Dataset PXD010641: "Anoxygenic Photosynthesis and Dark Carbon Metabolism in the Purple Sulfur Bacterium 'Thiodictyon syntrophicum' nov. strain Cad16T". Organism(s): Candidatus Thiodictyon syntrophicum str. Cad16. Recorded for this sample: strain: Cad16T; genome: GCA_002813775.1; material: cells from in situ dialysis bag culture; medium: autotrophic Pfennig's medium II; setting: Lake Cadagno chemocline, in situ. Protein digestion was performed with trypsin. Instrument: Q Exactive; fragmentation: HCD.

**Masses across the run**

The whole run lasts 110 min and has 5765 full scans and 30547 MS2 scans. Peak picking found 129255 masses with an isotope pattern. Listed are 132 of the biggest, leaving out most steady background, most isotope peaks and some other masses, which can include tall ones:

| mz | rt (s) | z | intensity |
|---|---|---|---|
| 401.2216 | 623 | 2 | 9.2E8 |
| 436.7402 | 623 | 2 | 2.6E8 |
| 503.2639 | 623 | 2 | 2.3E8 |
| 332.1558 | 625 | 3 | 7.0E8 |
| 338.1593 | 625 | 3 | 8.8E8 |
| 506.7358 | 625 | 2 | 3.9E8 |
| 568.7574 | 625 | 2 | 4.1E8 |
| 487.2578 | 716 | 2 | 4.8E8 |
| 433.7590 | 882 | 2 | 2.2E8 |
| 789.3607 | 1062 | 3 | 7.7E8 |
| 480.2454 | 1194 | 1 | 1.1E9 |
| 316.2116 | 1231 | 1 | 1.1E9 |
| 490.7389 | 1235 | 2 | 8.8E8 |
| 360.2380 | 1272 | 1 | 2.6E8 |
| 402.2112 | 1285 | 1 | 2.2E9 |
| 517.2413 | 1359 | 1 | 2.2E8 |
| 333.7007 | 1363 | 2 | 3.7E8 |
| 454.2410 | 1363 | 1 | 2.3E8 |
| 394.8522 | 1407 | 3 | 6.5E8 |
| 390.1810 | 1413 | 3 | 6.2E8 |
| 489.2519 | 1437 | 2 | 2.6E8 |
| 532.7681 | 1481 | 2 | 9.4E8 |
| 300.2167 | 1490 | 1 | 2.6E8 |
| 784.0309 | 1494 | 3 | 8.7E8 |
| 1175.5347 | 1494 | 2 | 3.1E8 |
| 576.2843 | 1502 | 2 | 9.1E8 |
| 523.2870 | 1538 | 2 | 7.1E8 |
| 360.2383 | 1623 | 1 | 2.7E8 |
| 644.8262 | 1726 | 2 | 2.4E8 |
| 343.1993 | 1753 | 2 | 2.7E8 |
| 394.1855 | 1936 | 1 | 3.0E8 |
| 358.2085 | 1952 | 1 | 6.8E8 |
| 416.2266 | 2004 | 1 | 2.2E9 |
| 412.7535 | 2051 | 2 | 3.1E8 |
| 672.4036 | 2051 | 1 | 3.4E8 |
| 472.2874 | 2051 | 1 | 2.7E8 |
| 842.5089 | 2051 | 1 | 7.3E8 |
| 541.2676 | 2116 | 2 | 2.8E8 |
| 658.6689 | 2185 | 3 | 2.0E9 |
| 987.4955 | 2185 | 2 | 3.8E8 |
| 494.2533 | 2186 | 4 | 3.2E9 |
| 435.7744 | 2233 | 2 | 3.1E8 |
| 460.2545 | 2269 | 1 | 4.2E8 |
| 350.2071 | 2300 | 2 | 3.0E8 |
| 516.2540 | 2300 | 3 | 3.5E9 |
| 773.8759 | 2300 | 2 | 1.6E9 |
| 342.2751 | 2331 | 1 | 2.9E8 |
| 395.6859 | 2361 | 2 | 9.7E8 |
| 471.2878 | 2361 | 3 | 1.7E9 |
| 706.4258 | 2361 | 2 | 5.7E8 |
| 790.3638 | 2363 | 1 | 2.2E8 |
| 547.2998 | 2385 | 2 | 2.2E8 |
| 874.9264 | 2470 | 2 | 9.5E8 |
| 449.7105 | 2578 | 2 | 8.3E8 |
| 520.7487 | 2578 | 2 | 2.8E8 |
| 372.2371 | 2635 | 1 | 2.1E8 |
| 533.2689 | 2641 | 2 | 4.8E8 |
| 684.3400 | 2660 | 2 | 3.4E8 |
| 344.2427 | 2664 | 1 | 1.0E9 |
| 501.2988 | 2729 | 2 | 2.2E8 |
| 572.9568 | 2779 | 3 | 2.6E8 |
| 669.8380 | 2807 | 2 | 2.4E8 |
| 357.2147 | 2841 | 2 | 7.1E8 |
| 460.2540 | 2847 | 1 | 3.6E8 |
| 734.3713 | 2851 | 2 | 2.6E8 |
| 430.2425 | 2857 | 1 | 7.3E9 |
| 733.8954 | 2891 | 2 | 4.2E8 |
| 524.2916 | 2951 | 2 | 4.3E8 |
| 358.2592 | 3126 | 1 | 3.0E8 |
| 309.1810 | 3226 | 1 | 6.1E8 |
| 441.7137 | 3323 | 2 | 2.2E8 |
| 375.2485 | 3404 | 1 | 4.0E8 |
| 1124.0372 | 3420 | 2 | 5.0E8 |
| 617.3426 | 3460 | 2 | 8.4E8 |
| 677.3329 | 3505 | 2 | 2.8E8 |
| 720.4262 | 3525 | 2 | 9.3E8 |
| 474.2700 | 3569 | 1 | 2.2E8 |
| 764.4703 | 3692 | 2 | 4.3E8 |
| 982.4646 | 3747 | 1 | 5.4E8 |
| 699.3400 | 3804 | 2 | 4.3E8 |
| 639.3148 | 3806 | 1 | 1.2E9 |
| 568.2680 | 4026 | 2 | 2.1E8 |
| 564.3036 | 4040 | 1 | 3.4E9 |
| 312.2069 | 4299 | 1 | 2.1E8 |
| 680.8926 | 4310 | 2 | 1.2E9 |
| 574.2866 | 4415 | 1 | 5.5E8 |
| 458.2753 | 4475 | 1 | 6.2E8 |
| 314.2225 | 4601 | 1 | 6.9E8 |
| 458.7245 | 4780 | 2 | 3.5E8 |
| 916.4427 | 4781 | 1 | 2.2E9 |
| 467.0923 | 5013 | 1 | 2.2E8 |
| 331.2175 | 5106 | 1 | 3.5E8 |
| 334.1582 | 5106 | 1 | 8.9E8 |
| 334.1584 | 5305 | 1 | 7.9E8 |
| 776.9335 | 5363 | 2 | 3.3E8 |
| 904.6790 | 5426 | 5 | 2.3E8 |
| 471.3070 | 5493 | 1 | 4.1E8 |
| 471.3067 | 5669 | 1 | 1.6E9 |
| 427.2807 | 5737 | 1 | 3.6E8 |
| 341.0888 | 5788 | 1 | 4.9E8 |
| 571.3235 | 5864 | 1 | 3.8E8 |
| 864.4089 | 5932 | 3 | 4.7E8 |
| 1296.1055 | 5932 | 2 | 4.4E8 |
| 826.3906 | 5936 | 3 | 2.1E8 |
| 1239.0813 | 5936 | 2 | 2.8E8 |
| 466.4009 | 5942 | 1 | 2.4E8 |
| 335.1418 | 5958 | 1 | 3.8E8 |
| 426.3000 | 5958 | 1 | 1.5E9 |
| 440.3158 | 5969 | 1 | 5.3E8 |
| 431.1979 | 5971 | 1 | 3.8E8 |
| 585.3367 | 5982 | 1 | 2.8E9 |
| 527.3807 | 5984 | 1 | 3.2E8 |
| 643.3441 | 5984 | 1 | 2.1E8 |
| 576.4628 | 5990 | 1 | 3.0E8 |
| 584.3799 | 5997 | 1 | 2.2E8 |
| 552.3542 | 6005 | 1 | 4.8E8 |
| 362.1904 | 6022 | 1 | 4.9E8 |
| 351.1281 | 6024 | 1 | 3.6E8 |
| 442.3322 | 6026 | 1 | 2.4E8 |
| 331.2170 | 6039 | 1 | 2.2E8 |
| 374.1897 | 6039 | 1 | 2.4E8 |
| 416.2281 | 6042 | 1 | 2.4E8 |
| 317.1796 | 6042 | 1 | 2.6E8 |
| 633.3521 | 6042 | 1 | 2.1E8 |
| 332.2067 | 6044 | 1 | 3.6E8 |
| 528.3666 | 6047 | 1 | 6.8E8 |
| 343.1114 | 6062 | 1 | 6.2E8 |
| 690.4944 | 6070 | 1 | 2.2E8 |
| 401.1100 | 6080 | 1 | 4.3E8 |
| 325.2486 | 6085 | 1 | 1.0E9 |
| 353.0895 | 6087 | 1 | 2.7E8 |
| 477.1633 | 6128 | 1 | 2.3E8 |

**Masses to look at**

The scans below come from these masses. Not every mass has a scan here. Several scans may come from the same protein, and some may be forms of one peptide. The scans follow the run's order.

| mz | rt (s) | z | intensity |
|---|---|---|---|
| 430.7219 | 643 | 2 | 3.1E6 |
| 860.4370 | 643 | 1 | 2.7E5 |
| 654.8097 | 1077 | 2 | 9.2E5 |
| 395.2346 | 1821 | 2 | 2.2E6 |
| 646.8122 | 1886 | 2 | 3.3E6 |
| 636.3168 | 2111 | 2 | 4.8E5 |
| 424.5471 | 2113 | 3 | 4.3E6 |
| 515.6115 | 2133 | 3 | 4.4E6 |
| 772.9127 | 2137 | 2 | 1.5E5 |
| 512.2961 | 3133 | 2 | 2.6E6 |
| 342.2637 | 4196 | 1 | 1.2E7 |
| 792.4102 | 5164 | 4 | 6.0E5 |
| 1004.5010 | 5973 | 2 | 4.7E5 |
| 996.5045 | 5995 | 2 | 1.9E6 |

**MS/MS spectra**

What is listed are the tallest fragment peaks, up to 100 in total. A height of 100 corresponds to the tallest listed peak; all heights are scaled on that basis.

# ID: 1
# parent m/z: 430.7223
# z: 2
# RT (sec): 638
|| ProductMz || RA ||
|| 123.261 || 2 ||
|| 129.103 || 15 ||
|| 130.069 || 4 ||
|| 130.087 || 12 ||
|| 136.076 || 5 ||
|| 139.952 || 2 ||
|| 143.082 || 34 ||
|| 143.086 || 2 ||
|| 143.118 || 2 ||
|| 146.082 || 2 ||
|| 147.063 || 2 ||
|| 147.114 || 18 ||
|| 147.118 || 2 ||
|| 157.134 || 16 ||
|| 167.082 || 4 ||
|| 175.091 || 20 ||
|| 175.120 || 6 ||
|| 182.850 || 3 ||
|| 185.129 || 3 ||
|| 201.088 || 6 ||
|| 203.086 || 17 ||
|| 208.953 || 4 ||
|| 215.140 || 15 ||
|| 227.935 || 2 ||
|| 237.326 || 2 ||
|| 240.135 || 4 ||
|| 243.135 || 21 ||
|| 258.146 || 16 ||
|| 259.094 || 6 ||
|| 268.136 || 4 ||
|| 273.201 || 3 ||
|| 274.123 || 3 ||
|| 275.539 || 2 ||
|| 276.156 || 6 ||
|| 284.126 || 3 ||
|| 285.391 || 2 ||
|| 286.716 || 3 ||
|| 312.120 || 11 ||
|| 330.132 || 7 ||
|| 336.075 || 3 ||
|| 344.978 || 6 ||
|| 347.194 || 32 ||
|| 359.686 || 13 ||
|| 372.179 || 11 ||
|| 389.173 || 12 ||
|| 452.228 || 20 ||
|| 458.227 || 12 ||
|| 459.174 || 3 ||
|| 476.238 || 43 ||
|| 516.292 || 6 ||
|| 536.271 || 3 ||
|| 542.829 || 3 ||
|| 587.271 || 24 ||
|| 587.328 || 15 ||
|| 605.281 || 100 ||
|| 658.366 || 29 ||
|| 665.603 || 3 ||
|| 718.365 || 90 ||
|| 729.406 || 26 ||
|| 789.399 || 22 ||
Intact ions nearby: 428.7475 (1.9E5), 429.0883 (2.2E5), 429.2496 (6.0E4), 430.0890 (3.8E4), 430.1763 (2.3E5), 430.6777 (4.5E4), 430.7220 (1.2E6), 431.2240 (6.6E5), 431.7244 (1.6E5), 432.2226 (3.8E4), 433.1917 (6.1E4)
Marked peaks: 147.114 is y1 +K, 276.156 is y2 +E, 347.194 is y3 +A, 476.238 is y4 +E, 605.281 is y5 +E, 718.365 is y6 +I, 359.686 is y6++, 789.399 is y7 +A, 143.082 is b2 +AA, 129.103 is y1-H2O, 130.087 is y1-NH3, 258.146 is y2-H2O, 458.227 is y4-H2O, 587.271 is y5-H2O, 157.134 is int. AI-CO, 185.129 is int. AI, 201.088 is int. EA, 215.140 is int. IE-CO, 243.135 is int. IE, 259.094 is int. EE, 312.120 is int. EEA-H2O, 330.132 is int. EEA, 372.179 is int. IEE, 459.174 is int. EEAE
Call: AAIEEAEK
P(correct): 0.99
Protein: Tryptophan synthase beta chain (trpB, A0A2K8U3T7, Candidatus Thiodictyon)

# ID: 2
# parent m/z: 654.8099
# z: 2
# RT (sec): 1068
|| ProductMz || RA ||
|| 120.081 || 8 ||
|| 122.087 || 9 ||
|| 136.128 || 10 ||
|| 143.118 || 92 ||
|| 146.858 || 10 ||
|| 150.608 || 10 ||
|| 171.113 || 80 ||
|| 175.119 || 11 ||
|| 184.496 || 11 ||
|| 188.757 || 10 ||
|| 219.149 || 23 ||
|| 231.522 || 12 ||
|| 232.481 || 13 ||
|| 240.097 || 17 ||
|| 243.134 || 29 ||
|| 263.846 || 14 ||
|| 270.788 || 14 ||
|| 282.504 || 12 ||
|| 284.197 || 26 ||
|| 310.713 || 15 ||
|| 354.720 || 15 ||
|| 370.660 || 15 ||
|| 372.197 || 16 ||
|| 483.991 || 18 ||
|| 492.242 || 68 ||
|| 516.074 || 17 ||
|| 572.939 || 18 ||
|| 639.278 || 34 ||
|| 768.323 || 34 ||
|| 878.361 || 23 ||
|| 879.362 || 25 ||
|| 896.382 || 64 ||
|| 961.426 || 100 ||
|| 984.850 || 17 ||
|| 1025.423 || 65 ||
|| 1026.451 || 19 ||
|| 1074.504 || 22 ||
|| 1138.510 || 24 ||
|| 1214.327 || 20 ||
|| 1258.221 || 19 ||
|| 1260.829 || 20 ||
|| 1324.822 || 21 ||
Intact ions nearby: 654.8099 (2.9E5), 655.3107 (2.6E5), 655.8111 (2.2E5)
Marked peaks: 175.119 is y1 +R, 492.242 is y4 +STE, 639.278 is y5 +M[Oxidation], 768.323 is y6 +E, 896.382 is y7 +Q, 1025.423 is y8 +E, 1138.510 is y9 +I, 171.113 is b2 +AV, 284.197 is b3 +I, 878.361 is y7-H2O, 961.426 is y8-CH4SO, 1074.504 is y9-CH4SO, 143.118 is a2, 243.134 is int. IE, 879.362 is y7-H2O M+1
Call: AVIEQEM[Oxidation]STER
P(correct): 0.99
Protein: Tryptophan synthase beta chain (trpB, A0A2K8U3T7, Candidatus Thiodictyon)

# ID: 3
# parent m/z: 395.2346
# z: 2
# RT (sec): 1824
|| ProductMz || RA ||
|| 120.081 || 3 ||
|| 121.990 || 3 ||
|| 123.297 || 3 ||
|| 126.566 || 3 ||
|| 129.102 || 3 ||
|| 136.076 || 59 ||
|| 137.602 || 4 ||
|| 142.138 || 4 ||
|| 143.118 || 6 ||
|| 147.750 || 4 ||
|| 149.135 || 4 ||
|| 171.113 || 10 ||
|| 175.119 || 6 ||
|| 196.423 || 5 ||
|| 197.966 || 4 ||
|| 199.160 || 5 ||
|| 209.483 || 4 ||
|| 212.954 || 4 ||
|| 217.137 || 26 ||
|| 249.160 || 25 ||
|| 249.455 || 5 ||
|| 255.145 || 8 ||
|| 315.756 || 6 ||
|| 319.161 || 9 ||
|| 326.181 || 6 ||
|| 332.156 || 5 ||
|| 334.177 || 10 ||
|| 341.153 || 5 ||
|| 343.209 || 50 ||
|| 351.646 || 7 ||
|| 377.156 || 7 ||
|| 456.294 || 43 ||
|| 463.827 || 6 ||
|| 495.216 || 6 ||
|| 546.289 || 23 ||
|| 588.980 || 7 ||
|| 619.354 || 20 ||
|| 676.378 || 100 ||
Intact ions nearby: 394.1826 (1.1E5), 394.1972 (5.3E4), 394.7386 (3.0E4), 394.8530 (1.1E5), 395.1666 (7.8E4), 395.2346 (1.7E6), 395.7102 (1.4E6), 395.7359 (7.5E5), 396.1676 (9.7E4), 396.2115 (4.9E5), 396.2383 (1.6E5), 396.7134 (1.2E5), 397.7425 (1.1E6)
Marked peaks: 175.119 is y1 +R, 343.209 is y3 +AP, 456.294 is y4 +I, 619.354 is y5 +Y, 676.378 is y6 +G, 171.113 is b2 +LG, 334.177 is b3 +Y, 255.145 is y2-NH3, 326.181 is y3-NH3, 143.118 is a2, 136.076 is imm. Y
Call: LGYIAPR
P(correct): 0.99
Protein: Tryptophan synthase beta chain (trpB, A0A2K8U3T7, Candidatus Thiodictyon)

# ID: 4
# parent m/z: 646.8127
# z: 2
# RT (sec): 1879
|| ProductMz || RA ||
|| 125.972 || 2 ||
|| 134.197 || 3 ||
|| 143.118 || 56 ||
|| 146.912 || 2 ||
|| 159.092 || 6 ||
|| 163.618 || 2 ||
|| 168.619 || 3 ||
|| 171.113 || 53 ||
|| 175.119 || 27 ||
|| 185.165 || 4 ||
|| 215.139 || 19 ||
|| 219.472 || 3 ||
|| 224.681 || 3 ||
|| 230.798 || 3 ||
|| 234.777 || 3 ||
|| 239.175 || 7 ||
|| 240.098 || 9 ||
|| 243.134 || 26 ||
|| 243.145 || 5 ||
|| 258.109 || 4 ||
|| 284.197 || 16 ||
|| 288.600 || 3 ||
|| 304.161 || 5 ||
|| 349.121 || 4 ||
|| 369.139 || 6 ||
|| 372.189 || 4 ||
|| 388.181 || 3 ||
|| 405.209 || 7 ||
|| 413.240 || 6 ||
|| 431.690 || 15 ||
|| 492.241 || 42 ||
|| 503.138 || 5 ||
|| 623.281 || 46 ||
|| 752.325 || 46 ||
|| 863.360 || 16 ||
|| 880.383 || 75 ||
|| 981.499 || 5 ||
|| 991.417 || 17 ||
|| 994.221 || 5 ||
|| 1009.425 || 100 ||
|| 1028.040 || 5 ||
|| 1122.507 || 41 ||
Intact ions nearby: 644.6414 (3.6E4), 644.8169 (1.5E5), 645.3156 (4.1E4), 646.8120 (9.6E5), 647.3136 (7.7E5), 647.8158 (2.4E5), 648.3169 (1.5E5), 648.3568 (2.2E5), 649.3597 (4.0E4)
Compared with scan 2, the neutral mass is about 15.99 Da lighter. Recurring here: scan 2's b2, b3, y1 and y4. Moved by the same mass: that scan's y5 to 623.281, y6 to 752.325, y7 to 880.383, y8 to 1009.425, y9 to 1122.507.
Marked peaks: 175.119 is y1 +R, 304.161 is y2 +E, 405.209 is y3 +T, 492.241 is y4 +S, 623.281 is y5 +M, 752.325 is y6 +E, 880.383 is y7 +Q, 1009.425 is y8 +E, 1122.507 is y9 +I, 171.113 is b2 +AV, 284.197 is b3 +I, 413.240 is b4 +E, 388.181 is y3-NH3, 863.360 is y7-NH3, 431.690 is y7-H2O++, 991.417 is y8-H2O, 143.118 is a2, 215.139 is int. IE-CO, 240.098 is int. EQ-H2O, 243.134 is int. IE, 258.109 is int. EQ
Call: AVIEQEMSTER
P(correct): 0.99
Protein: Tryptophan synthase beta chain (trpB, A0A2K8U3T7, Candidatus Thiodictyon)

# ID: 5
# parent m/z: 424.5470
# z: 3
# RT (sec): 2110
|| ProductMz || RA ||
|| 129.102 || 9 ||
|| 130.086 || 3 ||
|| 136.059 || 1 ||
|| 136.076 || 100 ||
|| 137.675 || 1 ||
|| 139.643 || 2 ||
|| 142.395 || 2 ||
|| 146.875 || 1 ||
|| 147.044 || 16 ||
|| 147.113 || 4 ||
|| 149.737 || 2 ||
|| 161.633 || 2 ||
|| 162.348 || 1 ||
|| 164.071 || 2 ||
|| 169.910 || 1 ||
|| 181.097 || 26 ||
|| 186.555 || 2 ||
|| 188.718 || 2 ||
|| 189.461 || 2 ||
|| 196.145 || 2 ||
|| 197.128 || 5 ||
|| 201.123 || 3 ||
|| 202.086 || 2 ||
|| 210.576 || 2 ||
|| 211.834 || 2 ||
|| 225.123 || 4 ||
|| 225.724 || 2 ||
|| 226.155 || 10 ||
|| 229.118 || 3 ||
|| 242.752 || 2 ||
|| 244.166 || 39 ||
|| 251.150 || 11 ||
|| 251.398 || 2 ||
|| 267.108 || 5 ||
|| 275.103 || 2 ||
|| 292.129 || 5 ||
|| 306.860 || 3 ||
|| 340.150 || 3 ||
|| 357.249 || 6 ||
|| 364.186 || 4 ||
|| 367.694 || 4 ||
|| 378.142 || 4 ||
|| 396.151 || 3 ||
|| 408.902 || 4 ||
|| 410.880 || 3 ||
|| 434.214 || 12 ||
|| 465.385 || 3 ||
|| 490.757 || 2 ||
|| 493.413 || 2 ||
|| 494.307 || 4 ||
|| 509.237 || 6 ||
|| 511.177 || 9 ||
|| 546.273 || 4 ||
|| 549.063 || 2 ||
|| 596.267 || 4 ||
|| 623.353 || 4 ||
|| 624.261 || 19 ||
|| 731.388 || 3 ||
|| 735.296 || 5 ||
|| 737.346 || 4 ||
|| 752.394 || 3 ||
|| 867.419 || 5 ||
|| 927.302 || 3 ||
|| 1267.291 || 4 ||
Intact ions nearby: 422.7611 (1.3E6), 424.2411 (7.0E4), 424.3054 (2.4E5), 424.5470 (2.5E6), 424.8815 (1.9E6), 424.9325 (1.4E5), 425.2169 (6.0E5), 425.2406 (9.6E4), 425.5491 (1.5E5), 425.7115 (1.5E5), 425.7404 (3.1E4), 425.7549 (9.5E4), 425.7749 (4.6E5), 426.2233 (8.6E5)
Marked peaks: 147.113 is y1 +K, 244.166 is y2 +P, 357.249 is y3 +L, 494.307 is y4 +H, 623.353 is y5 +E, 752.394 is y6 +E, 867.419 is y7 +D, 434.214 is y7++, 490.757 is y8++ +L, 292.129 is b2 +YQ, 129.102 is y1-H2O, 130.086 is y1-NH3, 226.155 is y2-H2O, 367.694 is y6-H2O++, 546.273 is y9-NH3++, 275.103 is b2-NH3, 201.123 is int. LD-CO, 229.118 is int. LD, 251.150 is int. HL, 267.108 is int. EH, 378.142 is int. EEH-H2O, 396.151 is int. EEH, 509.237 is int. EEHL, 511.177 is int. DEEH, 136.076 is imm. Y
Call: YQLDEEHLPK
P(correct): 0.99
Protein: Tryptophan synthase beta chain (trpB, A0A2K8U3T7, Candidatus Thiodictyon)

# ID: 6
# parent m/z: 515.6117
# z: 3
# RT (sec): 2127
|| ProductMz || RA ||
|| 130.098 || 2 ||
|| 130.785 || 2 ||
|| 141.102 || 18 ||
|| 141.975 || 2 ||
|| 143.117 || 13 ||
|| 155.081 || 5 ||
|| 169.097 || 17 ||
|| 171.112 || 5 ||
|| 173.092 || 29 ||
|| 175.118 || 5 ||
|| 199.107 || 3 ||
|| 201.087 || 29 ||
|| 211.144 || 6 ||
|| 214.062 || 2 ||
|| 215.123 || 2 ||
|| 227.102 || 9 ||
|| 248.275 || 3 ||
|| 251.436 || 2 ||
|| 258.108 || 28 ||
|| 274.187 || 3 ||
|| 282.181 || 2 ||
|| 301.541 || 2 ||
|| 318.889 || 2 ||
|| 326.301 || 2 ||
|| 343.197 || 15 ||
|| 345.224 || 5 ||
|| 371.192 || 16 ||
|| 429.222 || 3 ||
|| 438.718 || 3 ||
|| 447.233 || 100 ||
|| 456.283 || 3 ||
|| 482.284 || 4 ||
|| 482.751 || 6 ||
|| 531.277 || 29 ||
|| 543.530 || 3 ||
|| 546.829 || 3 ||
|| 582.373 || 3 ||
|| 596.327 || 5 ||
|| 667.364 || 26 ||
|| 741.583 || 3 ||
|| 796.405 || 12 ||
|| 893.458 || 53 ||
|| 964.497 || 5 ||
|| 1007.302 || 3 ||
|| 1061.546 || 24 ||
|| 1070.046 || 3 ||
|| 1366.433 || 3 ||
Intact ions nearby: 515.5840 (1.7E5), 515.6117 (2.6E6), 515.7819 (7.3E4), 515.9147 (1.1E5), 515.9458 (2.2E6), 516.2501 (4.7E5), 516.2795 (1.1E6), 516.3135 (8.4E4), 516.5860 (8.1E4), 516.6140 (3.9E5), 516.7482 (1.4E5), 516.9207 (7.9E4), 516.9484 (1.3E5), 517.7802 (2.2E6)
Marked peaks: 175.118 is y1 +R, 274.187 is y2 +V, 345.224 is y3 +A, 482.284 is y4 +H, 596.327 is y5 +N, 667.364 is y6 +A, 796.405 is y7 +E, 893.458 is y8 +P, 447.233 is y8++, 964.497 is y9 +A, 482.751 is y9++, 1061.546 is y10 +P, 531.277 is y10++, 201.087 is b2 +AE, 258.108 is b3 +G, 371.192 is b4 +I, 438.718 is y8-NH3++, 173.092 is a2, 343.197 is a4, 141.102 is int. PA-CO, 143.117 is int. GI-CO, 169.097 is int. PA, 171.112 is int. GI, 199.107 is int. PE-CO, 211.144 is int. IP, 227.102 is int. PE, 282.181 is int. IPA
Call: AEGIIPAPEANHAVR
P(correct): 0.99
Protein: Tryptophan synthase beta chain (trpB, A0A2K8U3T7, Candidatus Thiodictyon)

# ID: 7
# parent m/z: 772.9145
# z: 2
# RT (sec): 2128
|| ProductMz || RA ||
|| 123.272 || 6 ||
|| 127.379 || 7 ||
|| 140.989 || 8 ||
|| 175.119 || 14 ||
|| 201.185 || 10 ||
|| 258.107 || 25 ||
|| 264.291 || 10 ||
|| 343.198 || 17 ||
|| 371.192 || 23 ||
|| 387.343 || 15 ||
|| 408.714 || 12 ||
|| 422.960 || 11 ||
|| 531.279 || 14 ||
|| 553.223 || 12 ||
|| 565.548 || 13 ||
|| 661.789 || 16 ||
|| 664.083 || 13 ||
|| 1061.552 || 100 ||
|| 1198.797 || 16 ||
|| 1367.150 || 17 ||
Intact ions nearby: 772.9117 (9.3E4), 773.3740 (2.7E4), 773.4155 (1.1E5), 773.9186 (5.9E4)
The same neutral mass as scan 6, in a different charge state and at about the same time. The peaks in common include that scan's b3, b4, y1, y10 and y10++.
Marked peaks: 175.119 is y1 +R, 1061.552 is y10, 531.279 is y10++, 258.107 is b3 +AEG, 371.192 is b4 +I, 343.198 is a4
Call: AEGIIPAPEANHAVR
P(correct): 0.90
Protein: Tryptophan synthase beta chain (trpB, A0A2K8U3T7, Candidatus Thiodictyon)

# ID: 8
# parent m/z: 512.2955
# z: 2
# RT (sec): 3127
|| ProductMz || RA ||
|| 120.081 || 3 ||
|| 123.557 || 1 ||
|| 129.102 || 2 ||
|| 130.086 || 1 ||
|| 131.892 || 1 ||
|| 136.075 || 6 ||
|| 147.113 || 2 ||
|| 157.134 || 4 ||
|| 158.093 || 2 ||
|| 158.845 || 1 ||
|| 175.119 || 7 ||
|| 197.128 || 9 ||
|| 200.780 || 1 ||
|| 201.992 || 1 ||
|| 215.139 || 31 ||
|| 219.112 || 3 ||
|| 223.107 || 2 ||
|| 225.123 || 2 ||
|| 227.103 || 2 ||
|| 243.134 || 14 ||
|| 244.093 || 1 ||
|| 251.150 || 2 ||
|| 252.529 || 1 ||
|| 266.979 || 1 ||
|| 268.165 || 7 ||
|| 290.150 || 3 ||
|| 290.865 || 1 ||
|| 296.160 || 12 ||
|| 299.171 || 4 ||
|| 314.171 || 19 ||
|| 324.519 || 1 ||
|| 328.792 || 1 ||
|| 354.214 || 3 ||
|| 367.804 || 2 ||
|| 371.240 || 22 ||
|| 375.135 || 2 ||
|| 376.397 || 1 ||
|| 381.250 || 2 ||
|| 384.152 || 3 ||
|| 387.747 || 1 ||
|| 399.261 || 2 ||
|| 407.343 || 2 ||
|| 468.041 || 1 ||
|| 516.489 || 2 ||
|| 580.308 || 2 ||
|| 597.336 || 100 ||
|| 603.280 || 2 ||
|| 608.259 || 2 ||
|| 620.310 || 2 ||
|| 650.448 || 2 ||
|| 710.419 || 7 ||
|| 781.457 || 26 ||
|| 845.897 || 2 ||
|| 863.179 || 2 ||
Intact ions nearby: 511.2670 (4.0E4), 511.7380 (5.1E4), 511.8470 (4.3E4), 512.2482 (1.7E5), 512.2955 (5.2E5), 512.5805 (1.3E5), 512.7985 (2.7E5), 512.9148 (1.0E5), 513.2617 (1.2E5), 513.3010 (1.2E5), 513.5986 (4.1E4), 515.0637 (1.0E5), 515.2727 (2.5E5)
Marked peaks: 175.119 is y1 +R, 371.240 is y3 +PV, 597.336 is y5 +PE, 299.171 is y5++, 710.419 is y6 +I, 781.457 is y7 +A, 243.134 is b2 +EI, 314.171 is b3 +A, 158.093 is y1-NH3, 354.214 is y3-NH3, 580.308 is y5-NH3, 225.123 is b2-H2O, 296.160 is b3-H2O, 215.139 is a2, 197.128 is int. PV, 227.103 is int. PE
Call: EIAIPEPVR
P(correct): 0.99
Protein: Tryptophan synthase beta chain (trpB, A0A2K8U3T7, Candidatus Thiodictyon)

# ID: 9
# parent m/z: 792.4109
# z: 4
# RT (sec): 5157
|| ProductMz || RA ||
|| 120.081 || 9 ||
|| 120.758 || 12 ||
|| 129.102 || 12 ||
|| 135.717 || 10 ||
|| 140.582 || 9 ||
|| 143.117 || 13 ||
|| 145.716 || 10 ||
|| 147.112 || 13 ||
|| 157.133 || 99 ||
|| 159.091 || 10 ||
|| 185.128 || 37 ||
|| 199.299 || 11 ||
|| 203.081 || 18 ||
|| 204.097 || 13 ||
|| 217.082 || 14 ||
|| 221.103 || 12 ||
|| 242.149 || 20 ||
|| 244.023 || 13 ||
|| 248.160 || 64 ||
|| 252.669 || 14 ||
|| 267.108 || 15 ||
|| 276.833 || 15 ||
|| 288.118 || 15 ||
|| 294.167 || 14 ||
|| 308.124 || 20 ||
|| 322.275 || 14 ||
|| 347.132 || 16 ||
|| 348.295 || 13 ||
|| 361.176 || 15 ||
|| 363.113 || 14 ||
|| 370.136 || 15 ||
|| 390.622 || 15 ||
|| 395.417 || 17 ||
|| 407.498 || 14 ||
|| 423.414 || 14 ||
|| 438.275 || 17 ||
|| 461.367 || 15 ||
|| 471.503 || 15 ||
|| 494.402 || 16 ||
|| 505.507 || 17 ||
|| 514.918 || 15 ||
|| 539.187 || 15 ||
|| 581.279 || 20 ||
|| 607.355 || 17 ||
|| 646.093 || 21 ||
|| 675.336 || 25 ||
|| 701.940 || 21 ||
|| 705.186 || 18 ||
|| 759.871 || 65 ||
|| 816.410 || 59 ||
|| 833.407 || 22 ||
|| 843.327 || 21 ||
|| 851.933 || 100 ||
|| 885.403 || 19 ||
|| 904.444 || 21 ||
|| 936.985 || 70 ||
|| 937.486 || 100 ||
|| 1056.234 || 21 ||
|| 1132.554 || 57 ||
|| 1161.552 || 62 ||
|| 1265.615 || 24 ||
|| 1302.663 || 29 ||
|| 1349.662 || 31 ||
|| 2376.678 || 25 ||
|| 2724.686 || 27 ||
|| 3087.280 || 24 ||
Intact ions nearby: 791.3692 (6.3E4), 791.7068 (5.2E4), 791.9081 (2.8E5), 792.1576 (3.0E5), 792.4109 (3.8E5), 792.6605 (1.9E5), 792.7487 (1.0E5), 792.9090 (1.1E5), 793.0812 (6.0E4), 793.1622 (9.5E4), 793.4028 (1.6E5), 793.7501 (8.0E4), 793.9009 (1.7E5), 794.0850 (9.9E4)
Marked peaks: 147.112 is y1 +K, 248.160 is y2 +T, 833.407 is y7, 904.444 is y8 +A, 1132.554 is y10 +EV, 1302.663 is y12 +AV, 759.871 is y14++ +SE, 816.410 is y15++ +I, 851.933 is y16++ +A, 936.985 is y18++ +GI, 185.128 is b2 +AI, 1349.662 is b14, 675.336 is b14++, 129.102 is y1-H2O, 1161.552 is b12-H2O, 581.279 is b12-H2O++, 157.133 is a2, 217.082 is int. SE, 242.149 is int. GIA, 267.108 is int. EH, 288.118 is int. SEA, 937.486 is y18++ M+1
Call: AILAEHPDSTGSLGIAISEAVEVAAQRDDTK picked at isotope +2
P(correct): 0.90
Protein: Tryptophan synthase beta chain (trpB, A0A2K8U3T7, Candidatus Thiodictyon)

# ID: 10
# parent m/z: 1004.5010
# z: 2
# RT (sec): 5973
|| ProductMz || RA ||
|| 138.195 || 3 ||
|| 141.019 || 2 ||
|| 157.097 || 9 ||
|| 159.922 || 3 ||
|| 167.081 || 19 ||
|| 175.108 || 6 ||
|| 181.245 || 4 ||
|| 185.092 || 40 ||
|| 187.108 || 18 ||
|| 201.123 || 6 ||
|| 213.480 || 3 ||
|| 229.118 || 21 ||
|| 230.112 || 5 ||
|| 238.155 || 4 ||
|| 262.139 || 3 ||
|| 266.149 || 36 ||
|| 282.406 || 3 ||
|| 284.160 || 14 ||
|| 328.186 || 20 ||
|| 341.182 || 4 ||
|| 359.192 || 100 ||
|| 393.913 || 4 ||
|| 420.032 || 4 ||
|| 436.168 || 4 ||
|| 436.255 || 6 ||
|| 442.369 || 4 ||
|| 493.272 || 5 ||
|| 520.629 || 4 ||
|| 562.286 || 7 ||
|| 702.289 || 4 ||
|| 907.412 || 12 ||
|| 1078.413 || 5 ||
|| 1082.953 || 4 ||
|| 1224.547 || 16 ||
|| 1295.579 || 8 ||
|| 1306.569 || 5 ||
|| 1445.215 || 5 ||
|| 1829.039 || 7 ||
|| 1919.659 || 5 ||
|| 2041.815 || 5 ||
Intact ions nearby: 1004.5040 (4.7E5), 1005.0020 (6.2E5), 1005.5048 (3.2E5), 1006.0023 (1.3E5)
Marked peaks: 175.108 is y2 +VG, 262.139 is y3 +S, 359.192 is y4 +P, 229.118 is b2 +DL, 328.186 is b3 +V, 562.286 is b5 +YA, 907.412 is b8 +ESE, 1224.547 is b11 +VAM[Oxidation], 1295.579 is b12 +A, 157.097 is y2-H2O, 341.182 is y4-H2O, 201.123 is a2, 167.081 is int. PS-H2O, 185.092 is int. PS, 187.108 is int. SV, 266.149 is int. PSV-H2O, 284.160 is int. PSV
Call: DLVYAESEVAM[Oxidation]ALAGLPSVG
P(correct): 0.90
Protein: Tryptophan synthase beta chain (trpB, A0A2K8U3T7, Candidatus Thiodictyon)

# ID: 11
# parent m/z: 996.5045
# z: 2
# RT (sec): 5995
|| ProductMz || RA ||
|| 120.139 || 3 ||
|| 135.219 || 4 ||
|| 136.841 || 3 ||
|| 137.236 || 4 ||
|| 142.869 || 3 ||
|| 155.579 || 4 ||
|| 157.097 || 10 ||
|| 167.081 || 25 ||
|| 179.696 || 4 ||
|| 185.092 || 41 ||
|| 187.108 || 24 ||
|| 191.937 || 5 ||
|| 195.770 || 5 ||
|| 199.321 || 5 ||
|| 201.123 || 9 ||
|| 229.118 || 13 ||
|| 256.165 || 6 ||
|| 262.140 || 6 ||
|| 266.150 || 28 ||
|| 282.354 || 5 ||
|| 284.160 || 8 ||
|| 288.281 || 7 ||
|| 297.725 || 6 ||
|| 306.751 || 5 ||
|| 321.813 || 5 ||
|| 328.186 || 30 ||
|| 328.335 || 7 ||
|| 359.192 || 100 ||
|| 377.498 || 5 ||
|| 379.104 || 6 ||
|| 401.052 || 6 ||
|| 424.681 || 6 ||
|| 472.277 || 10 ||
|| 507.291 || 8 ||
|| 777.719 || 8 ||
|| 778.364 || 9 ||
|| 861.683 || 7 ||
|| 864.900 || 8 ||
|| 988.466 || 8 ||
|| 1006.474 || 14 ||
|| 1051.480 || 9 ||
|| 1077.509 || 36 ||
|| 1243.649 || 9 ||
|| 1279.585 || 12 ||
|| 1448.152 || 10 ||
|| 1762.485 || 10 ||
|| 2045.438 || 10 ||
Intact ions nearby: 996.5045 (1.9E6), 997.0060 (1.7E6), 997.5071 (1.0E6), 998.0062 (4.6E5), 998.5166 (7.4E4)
Against scan 10, this peptide measures about 15.99 Da lighter. Shared peaks include that scan's b2, b3, y3 and y4. Shifted by that mass: that scan's b12 to 1279.585.
Marked peaks: 262.140 is y3 +SVG, 359.192 is y4 +P, 472.277 is y5 +L, 229.118 is b2 +DL, 328.186 is b3 +V, 778.364 is b7, 1006.474 is b9 +EV, 1077.509 is b10 +A, 1279.585 is b12 +MA, 157.097 is y2-H2O, 988.466 is b9-H2O, 201.123 is a2, 167.081 is int. PS-H2O, 185.092 is int. PS, 187.108 is int. SV, 256.165 is int. ALA, 266.150 is int. PSV-H2O, 284.160 is int. PSV
Call: DLVYAESEVAMALAGLPSVG
P(correct): 0.90
Protein: Tryptophan synthase beta chain (trpB, A0A2K8U3T7, Candidatus Thiodictyon)

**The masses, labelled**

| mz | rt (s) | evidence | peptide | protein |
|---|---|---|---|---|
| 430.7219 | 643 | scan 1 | AAIEEAEK | trpB |
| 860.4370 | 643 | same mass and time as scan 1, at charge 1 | AAIEEAEK | trpB |
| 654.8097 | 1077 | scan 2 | AVIEQEM[Oxidation]STER | trpB |
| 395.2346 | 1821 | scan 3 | LGYIAPR | trpB |
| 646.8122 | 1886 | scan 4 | AVIEQEMSTER | trpB |
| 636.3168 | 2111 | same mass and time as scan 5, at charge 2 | YQLDEEHLPK | trpB |
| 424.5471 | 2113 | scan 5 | YQLDEEHLPK | trpB |
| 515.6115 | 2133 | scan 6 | AEGIIPAPEANHAVR | trpB |
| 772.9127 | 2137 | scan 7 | AEGIIPAPEANHAVR | trpB |
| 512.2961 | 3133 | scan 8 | EIAIPEPVR | trpB |
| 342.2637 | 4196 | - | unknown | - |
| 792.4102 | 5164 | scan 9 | AILAEHPDSTGSLGIAISEAVEVAAQRDDTK picked at isotope +2 | trpB |
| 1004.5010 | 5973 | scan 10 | DLVYAESEVAM[Oxidation]ALAGLPSVG | trpB |
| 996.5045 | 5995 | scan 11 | DLVYAESEVAMALAGLPSVG | trpB |

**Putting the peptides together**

- Scans 1, 2, 3, 4, 5, 6, 7, 8, 9, 10 and 11: 8 peptides of Tryptophan synthase beta chain (trpB, A0A2K8U3T7, Candidatus Thiodictyon). These scans cover residues 7-16, 53-72, 195-225, 354-360, 377-399 and 434-453 of its 453 residues.